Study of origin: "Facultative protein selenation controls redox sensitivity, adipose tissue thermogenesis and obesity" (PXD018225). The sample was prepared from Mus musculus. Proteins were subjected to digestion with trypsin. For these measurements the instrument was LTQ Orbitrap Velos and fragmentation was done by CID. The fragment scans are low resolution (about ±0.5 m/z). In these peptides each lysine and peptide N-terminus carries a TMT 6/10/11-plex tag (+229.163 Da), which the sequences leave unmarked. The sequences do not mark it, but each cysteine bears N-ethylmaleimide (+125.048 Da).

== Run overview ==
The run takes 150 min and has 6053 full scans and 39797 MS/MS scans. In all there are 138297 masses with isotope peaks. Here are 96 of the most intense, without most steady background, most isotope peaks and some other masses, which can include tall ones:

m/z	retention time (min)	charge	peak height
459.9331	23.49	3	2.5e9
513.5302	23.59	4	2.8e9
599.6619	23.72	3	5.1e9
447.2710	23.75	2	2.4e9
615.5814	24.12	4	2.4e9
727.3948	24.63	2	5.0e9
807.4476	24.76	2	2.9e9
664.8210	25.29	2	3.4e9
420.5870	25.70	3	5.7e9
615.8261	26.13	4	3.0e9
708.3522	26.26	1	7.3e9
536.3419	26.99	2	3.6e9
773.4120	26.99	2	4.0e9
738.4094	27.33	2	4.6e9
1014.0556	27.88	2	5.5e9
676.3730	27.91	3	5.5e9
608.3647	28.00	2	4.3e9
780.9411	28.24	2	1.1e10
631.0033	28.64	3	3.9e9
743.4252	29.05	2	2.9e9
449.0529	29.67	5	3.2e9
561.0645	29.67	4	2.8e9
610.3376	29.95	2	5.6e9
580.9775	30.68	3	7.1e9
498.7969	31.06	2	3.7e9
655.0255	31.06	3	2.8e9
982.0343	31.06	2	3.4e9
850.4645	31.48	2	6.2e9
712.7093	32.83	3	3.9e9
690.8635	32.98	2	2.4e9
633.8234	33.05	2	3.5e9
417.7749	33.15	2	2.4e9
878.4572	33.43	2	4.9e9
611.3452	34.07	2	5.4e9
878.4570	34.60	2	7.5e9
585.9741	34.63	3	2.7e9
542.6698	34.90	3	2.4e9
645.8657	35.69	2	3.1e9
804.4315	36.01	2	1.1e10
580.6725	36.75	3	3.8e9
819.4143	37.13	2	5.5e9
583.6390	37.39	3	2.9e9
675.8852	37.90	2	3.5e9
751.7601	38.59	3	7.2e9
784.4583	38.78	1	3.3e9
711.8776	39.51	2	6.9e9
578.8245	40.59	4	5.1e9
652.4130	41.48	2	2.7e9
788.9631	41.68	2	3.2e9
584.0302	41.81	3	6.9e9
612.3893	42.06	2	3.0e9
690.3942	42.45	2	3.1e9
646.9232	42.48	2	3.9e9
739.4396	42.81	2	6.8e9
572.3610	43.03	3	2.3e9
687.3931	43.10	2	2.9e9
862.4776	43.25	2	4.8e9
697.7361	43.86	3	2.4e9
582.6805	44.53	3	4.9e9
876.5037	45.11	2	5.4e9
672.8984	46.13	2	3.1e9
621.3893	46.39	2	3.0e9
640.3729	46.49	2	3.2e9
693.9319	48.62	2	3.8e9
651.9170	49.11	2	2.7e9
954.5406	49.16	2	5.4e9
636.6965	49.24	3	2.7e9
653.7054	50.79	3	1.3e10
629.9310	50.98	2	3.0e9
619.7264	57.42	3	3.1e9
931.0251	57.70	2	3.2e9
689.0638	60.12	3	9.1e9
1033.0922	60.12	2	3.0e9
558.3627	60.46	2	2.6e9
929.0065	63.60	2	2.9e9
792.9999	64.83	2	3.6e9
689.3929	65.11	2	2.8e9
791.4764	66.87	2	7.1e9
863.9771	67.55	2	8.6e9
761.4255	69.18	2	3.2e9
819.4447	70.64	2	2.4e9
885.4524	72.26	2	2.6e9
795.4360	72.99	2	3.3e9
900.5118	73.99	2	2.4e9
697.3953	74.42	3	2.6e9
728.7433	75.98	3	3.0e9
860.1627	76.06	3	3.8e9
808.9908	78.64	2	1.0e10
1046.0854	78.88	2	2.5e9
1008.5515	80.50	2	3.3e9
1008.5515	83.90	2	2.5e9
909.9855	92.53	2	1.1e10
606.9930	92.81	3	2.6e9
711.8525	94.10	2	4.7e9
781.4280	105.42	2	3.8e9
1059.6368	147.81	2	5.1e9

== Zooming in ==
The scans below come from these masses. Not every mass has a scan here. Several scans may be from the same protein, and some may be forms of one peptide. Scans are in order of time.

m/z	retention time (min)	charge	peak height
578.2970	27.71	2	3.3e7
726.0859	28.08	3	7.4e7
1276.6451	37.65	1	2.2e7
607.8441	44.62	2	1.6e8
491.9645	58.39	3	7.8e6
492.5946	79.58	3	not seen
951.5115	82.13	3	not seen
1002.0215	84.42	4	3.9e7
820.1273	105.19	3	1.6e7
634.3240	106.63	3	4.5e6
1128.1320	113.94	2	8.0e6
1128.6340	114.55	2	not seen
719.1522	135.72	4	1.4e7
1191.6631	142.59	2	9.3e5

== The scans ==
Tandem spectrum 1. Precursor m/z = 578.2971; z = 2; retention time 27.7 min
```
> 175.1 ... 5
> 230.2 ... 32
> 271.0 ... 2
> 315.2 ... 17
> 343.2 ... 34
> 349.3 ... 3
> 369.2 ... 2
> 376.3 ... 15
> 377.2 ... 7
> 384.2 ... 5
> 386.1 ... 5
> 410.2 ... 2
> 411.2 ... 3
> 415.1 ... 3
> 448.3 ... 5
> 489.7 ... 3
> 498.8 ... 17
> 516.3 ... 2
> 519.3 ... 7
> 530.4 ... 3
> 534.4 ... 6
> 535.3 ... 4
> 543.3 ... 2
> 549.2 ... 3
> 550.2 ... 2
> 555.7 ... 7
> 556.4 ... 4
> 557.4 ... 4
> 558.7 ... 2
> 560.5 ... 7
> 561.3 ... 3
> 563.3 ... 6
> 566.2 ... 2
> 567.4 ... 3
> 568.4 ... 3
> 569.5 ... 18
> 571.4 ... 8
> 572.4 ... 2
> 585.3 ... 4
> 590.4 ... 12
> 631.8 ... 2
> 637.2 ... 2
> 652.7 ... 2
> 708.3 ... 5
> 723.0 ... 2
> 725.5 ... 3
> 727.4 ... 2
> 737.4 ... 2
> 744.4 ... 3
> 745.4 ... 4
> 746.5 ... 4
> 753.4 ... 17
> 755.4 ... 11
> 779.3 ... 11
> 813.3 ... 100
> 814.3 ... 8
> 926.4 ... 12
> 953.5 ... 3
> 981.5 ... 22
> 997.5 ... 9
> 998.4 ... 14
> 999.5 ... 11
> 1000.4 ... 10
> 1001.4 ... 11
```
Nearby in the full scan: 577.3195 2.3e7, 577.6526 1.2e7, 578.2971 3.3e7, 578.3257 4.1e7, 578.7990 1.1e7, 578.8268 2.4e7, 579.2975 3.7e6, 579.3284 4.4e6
Peptide call: FAAAYCR
Assignment confidence: confident
Alternatives: n/a
From: Pyruvate dehydrogenase E1 component subunit alpha, somatic form, mitochondrial (Pdha1, P35486)
Peak identities: 175.1 = y1 | 349.3 = a1 | 386.1 = y2-NH3 | 448.3 = b2 | 519.3 = b3 | 549.2 = y3-NH3 | 566.2 = y3 | 569.5 = p-H2O²⁺ | 590.4 = b4 | 708.3 = y5 | 725.5 = a5 | 753.4 = b5 | 779.3 = y6 | 953.5 = a6 | 981.5 = b6

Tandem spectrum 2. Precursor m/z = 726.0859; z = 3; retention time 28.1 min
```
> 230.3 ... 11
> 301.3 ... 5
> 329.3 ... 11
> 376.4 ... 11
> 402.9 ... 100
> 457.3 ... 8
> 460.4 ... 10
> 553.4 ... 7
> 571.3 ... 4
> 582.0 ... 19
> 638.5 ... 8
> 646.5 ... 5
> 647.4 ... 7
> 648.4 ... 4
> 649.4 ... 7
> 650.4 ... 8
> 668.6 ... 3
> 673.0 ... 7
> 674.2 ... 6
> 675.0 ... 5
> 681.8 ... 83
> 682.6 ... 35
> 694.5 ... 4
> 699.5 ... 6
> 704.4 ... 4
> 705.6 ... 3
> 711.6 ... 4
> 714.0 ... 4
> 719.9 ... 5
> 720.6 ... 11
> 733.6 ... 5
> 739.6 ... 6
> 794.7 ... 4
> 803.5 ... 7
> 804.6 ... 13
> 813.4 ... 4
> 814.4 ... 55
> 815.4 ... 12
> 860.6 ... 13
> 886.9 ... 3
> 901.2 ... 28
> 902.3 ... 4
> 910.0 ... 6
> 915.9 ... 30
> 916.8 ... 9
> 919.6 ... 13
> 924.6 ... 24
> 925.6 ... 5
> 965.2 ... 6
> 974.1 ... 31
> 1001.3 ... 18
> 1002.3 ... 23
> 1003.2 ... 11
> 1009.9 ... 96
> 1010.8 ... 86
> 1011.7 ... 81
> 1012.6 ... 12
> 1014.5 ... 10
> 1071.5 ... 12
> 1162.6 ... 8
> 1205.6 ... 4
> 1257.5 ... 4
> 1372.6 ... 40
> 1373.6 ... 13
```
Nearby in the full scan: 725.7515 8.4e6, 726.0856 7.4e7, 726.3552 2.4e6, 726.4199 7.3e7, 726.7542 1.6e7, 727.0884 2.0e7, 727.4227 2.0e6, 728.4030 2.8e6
Peptide call: VQNQDSLGWDAKK
Assignment confidence: confident
Alternatives: n/a
From: Iron-sulfur clusters transporter ABCB7, mitochondrial (Abcb7, Q61102)
Peak identities: 329.3 = b1 | 376.4 = y1 | 402.9 = y3²⁺ | 457.3 = b2 | 460.4 = y4²⁺ | 571.3 = b3 | 582.0 = y6²⁺ | 638.5 = y7²⁺ | 673.0 = y8-H2O²⁺ | 681.8 = y8²⁺ | 699.5 = b4 | 733.6 = y2 | 739.6 = y9²⁺ | 803.5 = y10²⁺ | 804.6 = y3 | 814.4 = b5 | 815.4 = b5 iso1 | 860.6 = y11²⁺ | 901.2 = b12²⁺ | 919.6 = y4 | 924.6 = y12²⁺ | 1014.5 = b7 | 1071.5 = b8 | 1162.6 = y6 | 1257.5 = b9 | 1372.6 = b10 | 1373.6 = b10 iso1

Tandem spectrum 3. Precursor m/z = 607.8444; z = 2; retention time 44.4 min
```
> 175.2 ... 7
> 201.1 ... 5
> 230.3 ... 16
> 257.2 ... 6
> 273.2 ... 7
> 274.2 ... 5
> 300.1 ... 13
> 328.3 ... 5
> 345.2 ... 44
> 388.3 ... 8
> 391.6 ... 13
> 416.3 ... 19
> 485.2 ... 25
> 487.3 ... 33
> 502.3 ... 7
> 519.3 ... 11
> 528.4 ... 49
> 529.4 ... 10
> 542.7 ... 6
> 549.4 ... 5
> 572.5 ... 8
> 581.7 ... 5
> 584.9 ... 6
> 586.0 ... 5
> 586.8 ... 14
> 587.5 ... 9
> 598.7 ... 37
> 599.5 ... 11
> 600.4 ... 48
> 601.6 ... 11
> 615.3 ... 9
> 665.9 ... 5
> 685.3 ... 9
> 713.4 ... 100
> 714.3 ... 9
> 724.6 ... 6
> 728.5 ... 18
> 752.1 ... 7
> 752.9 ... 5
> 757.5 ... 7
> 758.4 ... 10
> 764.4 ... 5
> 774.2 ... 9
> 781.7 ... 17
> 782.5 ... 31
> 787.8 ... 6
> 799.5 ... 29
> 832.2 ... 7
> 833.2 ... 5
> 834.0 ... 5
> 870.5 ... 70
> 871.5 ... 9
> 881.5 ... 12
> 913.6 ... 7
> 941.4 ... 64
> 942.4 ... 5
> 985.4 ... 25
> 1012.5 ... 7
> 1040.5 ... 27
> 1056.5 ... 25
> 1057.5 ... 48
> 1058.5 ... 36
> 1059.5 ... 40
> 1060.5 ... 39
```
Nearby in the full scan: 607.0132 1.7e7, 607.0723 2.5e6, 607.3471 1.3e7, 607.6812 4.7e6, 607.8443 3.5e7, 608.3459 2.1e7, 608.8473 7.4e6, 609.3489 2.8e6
Peptide call: DAALLCVR
Assignment confidence: confident
Alternatives: n/a
From: Outer mitochondrial transmembrane helix translocase (Atad1, Q9D5T0)
Peak identities: 175.2 = y1 | 257.2 = y2-NH3 | 274.2 = y2 | 345.2 = b1 | 388.3 = a2 | 416.3 = b2 | 485.2 = y3-NH3 | 487.3 = b3 | 502.3 = y3 | 598.7 = p-H2O²⁺ | 600.4 = b4 | 615.3 = y4 | 713.4 = b5 | 714.3 = b5 iso1 | 728.5 = y5 | 782.5 = y6-NH3 | 799.5 = y6 | 870.5 = y7 | 871.5 = y7 iso1 | 913.6 = a6 | 941.4 = b6 | 942.4 = b6 iso1 | 1012.5 = a7 | 1040.5 = b7

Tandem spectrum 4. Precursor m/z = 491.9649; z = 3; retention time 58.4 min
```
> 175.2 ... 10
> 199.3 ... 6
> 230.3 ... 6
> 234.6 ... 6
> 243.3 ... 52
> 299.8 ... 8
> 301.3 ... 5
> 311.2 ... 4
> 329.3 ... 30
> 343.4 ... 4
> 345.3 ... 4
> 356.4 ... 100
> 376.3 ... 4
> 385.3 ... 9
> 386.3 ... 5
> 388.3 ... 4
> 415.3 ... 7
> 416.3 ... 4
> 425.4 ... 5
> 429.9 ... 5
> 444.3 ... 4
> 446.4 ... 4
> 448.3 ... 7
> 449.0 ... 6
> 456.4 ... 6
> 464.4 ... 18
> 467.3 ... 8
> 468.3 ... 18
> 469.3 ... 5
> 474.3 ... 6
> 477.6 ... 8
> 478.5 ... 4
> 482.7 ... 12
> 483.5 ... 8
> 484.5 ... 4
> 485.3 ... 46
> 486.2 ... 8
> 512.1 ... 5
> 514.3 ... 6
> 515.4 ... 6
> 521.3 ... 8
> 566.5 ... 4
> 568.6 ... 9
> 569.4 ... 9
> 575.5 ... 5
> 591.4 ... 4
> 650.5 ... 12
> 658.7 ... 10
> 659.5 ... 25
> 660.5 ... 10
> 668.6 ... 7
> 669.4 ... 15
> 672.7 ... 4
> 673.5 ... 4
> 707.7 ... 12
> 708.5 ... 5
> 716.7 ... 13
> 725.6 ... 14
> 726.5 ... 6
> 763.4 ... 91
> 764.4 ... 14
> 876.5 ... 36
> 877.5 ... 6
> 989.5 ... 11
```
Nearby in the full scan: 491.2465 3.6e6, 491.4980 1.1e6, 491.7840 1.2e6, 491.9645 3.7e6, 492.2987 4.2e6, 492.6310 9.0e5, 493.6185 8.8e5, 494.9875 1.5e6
Peptide call: LTFGDLLPGRR
Assignment confidence: confident
Alternatives: n/a
From: Sushi, nidogen and EGF-like domain-containing protein 1 (Sned1, Q70E20)
Peak identities: 175.2 = y1 | 243.3 = y4²⁺ | 299.8 = y5²⁺ | 343.4 = b1 | 356.4 = y6²⁺ | 388.3 = y3 | 444.3 = b2 | 467.3 = y4-H2O | 468.3 = y4-NH3 | 469.3 = y4-NH3 iso1 | 485.3 = y4 | 486.2 = y4 iso1 | 566.5 = y10²⁺ | 591.4 = b3 | 650.5 = b10²⁺ | 763.4 = b5 | 764.4 = b5 iso1 | 876.5 = b6 | 877.5 = b6 iso1 | 989.5 = b7

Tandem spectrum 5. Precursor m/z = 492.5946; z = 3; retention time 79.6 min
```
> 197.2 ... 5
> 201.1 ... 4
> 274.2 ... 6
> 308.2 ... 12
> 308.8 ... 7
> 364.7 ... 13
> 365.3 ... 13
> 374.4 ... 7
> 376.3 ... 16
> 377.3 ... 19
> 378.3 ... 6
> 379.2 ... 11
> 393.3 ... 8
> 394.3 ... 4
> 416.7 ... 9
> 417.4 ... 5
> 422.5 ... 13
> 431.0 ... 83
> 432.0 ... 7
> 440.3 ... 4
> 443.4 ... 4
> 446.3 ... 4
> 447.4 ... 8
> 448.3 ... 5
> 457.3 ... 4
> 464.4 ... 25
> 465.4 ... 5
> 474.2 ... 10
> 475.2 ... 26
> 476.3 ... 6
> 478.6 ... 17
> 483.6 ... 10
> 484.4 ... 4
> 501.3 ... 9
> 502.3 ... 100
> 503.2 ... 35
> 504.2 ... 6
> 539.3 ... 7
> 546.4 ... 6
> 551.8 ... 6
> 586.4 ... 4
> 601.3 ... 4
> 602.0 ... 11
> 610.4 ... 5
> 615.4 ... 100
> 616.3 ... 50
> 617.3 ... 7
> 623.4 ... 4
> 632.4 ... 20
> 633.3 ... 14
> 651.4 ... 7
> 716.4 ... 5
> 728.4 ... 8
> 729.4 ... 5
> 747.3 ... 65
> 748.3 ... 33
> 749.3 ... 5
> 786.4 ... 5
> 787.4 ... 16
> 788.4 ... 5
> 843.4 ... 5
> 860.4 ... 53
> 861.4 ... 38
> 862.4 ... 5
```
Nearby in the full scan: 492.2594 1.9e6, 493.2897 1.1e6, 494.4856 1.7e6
Peptide call: VDGMDILCVR via the M+1 peak
Assignment confidence: confident
Alternatives: n/a
From: Pyruvate dehydrogenase E1 component subunit alpha, somatic form, mitochondrial (Pdha1, P35486)
Peak identities: 274.2 = y2 | 308.2 = y4²⁺ | 364.7 = y5²⁺ | 422.5 = y6²⁺ | 431.0 = b6²⁺ | 501.3 = b3 | 502.3 = y3 | 503.2 = y3 iso1 | 601.3 = b8²⁺ | 615.4 = y4 | 616.3 = y4 iso1 | 632.4 = b4 | 728.4 = y5 | 747.3 = b5 | 748.3 = b5 iso1 | 843.4 = y6 | 860.4 = b6

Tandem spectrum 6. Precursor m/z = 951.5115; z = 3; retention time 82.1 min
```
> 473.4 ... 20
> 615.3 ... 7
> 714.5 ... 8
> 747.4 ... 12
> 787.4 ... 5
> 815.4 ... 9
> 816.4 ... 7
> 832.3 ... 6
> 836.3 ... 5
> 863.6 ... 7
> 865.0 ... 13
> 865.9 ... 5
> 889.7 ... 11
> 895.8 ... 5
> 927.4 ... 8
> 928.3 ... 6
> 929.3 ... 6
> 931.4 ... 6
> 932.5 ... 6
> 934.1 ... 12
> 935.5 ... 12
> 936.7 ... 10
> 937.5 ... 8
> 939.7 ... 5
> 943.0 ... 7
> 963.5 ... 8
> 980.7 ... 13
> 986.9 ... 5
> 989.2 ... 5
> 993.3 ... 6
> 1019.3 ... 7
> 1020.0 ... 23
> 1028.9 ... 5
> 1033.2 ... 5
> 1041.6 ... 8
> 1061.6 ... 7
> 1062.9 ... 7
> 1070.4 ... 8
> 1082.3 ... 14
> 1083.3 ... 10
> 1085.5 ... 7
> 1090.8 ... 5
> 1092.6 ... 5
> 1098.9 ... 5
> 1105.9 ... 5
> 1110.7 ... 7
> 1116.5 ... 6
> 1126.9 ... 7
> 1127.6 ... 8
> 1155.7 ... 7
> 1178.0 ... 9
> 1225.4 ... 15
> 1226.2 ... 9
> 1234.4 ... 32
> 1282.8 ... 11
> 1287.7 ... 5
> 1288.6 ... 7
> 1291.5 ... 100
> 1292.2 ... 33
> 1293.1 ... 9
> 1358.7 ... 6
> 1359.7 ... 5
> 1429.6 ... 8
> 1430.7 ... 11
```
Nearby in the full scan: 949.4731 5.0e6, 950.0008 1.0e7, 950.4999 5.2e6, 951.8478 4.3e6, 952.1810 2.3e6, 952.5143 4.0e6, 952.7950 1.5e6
Peptide call: GAHLLVIQSQEEQDFITNTLNPR
Assignment confidence: confident
Alternatives: n/a
From: C-type lectin domain family 4, member a1 (Clec4a1, Q80UI7)
Peak identities: 714.5 = y6 | 815.4 = y7 | 889.7 = b14²⁺ | 1020.0 = b16²⁺ | 1070.4 = b17²⁺ | 1178.0 = b19²⁺ | 1225.4 = b20-H2O²⁺ | 1234.4 = b20²⁺ | 1291.5 = b21²⁺ | 1430.7 = y12-NH3

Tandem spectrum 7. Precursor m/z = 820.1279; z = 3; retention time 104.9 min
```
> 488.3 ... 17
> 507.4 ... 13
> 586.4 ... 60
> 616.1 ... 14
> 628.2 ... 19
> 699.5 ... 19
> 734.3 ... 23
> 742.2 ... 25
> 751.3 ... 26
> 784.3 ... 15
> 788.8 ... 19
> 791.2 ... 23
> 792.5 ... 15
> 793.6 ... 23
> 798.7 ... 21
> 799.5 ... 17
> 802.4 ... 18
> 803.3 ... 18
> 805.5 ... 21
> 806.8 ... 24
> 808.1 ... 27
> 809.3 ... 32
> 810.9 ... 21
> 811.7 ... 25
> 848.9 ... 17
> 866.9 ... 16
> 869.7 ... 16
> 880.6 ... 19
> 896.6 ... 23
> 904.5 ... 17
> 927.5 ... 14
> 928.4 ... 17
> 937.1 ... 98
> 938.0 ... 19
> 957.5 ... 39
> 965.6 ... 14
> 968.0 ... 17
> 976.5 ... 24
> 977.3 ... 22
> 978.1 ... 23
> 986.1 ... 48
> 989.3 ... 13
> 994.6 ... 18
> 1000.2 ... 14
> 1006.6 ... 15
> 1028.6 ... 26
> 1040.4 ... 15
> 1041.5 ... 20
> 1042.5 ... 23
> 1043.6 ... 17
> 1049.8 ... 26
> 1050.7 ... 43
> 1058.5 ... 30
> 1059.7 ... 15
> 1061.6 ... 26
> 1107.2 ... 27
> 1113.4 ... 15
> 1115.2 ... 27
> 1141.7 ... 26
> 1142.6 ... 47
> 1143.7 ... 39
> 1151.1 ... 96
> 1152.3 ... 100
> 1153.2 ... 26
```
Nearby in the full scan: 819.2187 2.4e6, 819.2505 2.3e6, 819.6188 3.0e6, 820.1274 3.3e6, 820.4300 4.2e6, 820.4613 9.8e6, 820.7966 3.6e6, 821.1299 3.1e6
Peptide call: LQDLEEALQQSKEELAR
Assignment confidence: confident
Alternatives: n/a
Peak identities: 488.3 = y4 | 586.4 = b3 | 699.5 = b4 or b10²⁺ | 880.6 = y13²⁺ | 937.1 = y14²⁺ | 957.5 = b6 | 986.1 = b13²⁺ | 994.6 = y15²⁺ | 1028.6 = b7 | 1050.7 = b14²⁺ | 1058.5 = y16²⁺ | 1061.6 = y7 | 1107.2 = b15²⁺ | 1141.7 = b8 | 1142.6 = b16²⁺

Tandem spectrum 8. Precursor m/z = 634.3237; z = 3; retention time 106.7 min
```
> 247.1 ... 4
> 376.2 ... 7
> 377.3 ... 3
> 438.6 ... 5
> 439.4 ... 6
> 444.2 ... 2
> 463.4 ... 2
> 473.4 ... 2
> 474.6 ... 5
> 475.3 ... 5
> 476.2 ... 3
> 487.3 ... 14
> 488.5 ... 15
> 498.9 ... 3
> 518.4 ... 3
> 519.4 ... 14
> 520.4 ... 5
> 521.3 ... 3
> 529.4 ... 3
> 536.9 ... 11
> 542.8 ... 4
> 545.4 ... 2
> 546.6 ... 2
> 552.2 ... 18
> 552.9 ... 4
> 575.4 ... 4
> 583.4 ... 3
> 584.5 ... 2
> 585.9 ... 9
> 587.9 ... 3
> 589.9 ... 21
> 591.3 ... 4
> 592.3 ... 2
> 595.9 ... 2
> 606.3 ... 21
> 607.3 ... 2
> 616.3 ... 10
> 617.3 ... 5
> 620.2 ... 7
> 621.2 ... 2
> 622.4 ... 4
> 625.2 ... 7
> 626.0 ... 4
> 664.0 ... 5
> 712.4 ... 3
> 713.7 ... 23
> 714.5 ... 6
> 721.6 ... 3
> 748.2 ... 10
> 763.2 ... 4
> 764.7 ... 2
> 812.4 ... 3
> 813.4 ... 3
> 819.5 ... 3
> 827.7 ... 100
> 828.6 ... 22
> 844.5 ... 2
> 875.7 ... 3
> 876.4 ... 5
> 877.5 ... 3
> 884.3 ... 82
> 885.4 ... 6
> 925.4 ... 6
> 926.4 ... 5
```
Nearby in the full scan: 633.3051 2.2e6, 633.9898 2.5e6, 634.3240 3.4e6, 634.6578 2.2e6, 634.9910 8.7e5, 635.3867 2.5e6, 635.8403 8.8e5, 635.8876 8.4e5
Peptide call: DAAFQNVLTHVCLD via the M+1 peak
Assignment confidence: fairly confident
Alternatives: n/a
From: Outer mitochondrial transmembrane helix translocase (Atad1, Q9D5T0)
Peak identities: 247.1 = y2 | 487.3 = b3 | 488.5 = b7²⁺ | 606.3 = a4 | 616.3 = b4-H2O | 617.3 = b4-H2O iso1 | 713.7 = b11²⁺ | 812.4 = y6 | 827.7 = b12²⁺ | 876.4 = b6 | 877.5 = b6 iso1 | 884.3 = b13²⁺ | 925.4 = y7

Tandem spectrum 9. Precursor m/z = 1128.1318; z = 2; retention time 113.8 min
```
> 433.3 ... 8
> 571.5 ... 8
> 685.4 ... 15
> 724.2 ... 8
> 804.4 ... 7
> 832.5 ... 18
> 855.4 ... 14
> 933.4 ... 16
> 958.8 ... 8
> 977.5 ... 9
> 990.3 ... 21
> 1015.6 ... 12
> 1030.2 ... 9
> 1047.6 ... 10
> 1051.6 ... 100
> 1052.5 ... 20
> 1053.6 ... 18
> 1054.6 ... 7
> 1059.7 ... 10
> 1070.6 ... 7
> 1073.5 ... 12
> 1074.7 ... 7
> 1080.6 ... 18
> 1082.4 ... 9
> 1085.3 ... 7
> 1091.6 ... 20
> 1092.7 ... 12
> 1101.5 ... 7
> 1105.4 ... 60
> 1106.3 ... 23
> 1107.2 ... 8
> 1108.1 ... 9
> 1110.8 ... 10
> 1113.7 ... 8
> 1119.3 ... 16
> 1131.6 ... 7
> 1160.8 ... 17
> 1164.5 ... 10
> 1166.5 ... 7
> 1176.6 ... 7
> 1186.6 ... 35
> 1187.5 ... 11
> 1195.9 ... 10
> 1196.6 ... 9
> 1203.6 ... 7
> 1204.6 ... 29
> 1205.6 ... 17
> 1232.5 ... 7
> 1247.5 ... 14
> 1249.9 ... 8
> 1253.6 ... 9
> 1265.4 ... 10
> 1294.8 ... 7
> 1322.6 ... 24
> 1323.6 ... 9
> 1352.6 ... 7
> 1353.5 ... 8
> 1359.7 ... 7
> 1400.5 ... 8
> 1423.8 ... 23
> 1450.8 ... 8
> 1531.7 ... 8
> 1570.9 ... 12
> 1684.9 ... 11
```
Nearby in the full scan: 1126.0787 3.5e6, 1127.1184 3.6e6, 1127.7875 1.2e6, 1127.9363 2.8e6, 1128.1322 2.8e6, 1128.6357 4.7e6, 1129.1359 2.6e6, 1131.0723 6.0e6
Peptide call: DLLNFTGTIPVMYQGK
Assignment confidence: confident
Alternatives: n/a
From: Ubiquitin-conjugating enzyme E2 variant 3 (Uevld, Q3U1V6)
Peak identities: 433.3 = y2 | 571.5 = b3 | 685.4 = b4 | 724.2 = y4 | 804.4 = a5 | 832.5 = b5 | 855.4 = y5 | 933.4 = b6 | 1051.6 = y7 | 1052.5 = y7 iso1 | 1073.5 = b8-H2O | 1091.6 = b8 | 1092.7 = b8 iso1 | 1119.3 = p-H2O²⁺ | 1164.5 = y8 | 1176.6 = a9 | 1186.6 = b9-H2O | 1187.5 = b9-H2O iso1 | 1204.6 = b9 | 1205.6 = b9 iso1 | 1322.6 = y10 | 1323.6 = y10 iso1 | 1423.8 = y11 | 1531.7 = b12 | 1570.9 = y12 | 1684.9 = y13

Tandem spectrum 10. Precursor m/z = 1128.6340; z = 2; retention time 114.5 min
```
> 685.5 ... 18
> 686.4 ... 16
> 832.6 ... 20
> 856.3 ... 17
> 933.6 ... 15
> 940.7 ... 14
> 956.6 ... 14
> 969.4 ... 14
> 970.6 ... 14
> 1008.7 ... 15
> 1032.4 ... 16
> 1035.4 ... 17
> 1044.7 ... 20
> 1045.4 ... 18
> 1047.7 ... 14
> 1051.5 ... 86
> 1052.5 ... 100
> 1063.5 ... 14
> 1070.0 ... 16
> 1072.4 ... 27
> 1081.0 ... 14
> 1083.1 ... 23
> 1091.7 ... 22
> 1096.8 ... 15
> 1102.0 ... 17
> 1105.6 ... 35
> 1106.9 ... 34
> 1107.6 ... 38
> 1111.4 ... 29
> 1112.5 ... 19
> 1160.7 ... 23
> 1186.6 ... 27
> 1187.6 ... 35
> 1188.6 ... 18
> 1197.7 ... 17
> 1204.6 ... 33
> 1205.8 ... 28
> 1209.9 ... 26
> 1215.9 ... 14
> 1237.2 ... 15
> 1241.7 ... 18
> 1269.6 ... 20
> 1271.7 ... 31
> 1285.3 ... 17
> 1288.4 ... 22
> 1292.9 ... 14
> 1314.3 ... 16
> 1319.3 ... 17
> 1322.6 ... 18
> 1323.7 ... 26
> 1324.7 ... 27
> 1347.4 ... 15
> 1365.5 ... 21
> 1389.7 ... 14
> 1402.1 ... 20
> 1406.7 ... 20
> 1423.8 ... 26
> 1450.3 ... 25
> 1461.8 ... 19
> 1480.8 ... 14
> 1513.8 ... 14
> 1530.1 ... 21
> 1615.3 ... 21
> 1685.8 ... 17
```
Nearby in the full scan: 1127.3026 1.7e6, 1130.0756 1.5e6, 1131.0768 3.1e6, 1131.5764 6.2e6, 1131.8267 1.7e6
Peptide call: DLLNFTGTIPVMYQGK via the M+1 peak
Assignment confidence: tentative
Alternatives: n/a
From: Ubiquitin-conjugating enzyme E2 variant 3 (Uevld, Q3U1V6), if the peptide is right
Peak identities: 685.5 = b4 | 832.6 = b5 | 933.6 = b6 | 1051.5 = y7 | 1091.7 = b8 | 1186.6 = b9-H2O | 1187.6 = b9-NH3 | 1188.6 = b9-NH3 iso1 | 1204.6 = b9 | 1205.8 = b9 iso1 | 1322.6 = y10 | 1406.7 = y11-NH3 | 1423.8 = y11 | 1513.8 = b12-H2O

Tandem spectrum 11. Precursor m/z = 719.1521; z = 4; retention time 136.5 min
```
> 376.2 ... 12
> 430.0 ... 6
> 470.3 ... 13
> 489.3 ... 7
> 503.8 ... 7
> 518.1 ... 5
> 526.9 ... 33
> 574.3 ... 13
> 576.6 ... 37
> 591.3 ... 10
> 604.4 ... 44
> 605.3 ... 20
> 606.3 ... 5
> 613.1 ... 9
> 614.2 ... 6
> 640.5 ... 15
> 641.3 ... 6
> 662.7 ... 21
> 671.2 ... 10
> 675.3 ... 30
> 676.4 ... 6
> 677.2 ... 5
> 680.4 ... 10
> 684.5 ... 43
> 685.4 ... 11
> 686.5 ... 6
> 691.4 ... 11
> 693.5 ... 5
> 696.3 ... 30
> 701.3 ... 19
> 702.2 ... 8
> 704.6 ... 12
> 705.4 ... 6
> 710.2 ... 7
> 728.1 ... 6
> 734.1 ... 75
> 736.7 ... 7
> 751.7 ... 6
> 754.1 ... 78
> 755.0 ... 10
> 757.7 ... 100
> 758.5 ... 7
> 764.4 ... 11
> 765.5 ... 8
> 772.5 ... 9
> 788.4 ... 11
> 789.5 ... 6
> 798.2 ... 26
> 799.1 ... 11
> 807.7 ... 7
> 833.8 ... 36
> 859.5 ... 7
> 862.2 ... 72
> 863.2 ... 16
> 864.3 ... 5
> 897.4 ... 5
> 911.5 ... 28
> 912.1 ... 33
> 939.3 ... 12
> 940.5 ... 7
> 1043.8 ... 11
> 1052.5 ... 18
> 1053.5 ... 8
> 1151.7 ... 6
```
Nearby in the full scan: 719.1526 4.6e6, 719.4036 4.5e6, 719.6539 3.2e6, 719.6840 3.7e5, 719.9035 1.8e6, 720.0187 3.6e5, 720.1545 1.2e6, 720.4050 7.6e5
Peptide call: NFYGGNGIVGAQVPLGAGIALACK
Assignment confidence: confident
Alternatives: n/a
From: Pyruvate dehydrogenase E1 component subunit alpha, somatic form, mitochondrial (Pdha1, P35486)
Peak identities: 376.2 = y1 | 470.3 = b7²⁺ | 526.9 = b8²⁺ | 604.4 = y2 | 605.3 = y2 iso1 | 675.3 = y3 | 676.4 = y3 iso1 | 684.5 = y11²⁺ | 704.6 = b12²⁺ | 734.1 = y12²⁺ | 754.1 = b13²⁺ | 788.4 = y4 | 789.5 = y4 iso1 | 798.2 = y13²⁺ | 833.8 = y14²⁺ | 859.5 = y5 | 862.2 = y15²⁺ | 911.5 = y16²⁺ | 939.3 = b7 | 940.5 = b7 iso1 | 1043.8 = b20²⁺ | 1052.5 = b8 | 1151.7 = b9

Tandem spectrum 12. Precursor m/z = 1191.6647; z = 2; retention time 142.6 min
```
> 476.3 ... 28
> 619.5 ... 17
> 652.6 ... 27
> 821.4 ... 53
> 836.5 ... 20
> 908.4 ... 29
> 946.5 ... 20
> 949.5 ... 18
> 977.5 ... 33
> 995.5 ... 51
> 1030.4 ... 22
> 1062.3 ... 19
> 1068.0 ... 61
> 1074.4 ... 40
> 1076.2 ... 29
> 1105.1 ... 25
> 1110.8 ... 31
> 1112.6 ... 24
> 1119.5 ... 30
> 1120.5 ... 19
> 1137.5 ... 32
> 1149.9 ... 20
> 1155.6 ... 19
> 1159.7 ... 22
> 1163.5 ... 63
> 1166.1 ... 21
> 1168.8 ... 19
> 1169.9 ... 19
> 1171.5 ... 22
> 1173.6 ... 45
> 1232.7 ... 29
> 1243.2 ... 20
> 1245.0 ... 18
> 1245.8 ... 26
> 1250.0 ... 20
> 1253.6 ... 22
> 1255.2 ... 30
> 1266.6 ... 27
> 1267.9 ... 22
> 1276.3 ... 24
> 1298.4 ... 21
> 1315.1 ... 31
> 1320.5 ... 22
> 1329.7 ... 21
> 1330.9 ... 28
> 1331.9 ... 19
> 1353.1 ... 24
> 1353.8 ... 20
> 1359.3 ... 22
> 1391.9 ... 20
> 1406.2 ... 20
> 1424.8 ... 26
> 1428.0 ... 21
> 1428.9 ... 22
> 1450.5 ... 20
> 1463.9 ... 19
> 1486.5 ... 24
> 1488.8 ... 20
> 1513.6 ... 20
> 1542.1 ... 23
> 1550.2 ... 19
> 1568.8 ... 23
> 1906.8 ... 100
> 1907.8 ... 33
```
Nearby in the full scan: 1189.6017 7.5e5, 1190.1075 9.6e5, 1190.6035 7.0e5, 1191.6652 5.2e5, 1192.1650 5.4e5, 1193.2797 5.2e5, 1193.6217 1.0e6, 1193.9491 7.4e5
Peptide call: FVPIQTEEMELAIFEK
Assignment confidence: fairly confident
Alternatives: n/a
From: Band 4.1-like protein 5 (Epb41l5, Q8BGS1)
Peak identities: 476.3 = b2 | 652.6 = y3 | 836.5 = y5 | 949.5 = y6 | 1155.6 = b8-H2O | 1173.6 = b8 | 1568.8 = y11 | 1906.8 = y14 | 1907.8 = y14 iso1

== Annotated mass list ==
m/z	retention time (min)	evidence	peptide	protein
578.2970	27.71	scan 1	FAAAYCR	Pdha1
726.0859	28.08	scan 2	VQNQDSLGWDAKK	Abcb7
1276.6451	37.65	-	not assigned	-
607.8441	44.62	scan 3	DAALLCVR	Atad1
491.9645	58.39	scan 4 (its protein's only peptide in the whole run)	LTFGDLLPGRR	Sned1 (rests on one peptide)
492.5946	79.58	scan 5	VDGMDILCVR via the M+1 peak	Pdha1
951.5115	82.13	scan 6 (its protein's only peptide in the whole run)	GAHLLVIQSQEEQDFITNTLNPR	Clec4a1 (rests on one peptide)
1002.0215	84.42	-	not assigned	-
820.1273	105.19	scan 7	LQDLEEALQQSKEELAR	-
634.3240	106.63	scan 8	DAAFQNVLTHVCLD via the M+1 peak	Atad1
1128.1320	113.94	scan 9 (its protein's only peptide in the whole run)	DLLNFTGTIPVMYQGK	Uevld (rests on one peptide)
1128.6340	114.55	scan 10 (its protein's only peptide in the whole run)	DLLNFTGTIPVMYQGK via the M+1 peak (uncertain)	Uevld, if the peptide is right (rests on one peptide)
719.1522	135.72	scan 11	NFYGGNGIVGAQVPLGAGIALACK	Pdha1
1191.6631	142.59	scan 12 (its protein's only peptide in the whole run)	FVPIQTEEMELAIFEK	Epb41l5 (rests on one peptide)

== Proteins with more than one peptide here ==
- Scans 1, 5 and 11: 3 peptides of Pyruvate dehydrogenase E1 component subunit alpha, somatic form, mitochondrial (Pdha1, P35486). These scans cover residues 159-182, 254-263 and 268-274 of its 390 residues.
- Scans 3 and 8: 2 peptides of Outer mitochondrial transmembrane helix translocase (Atad1, Q9D5T0). These scans cover residues 305-312 and 348-361 of its 361 residues.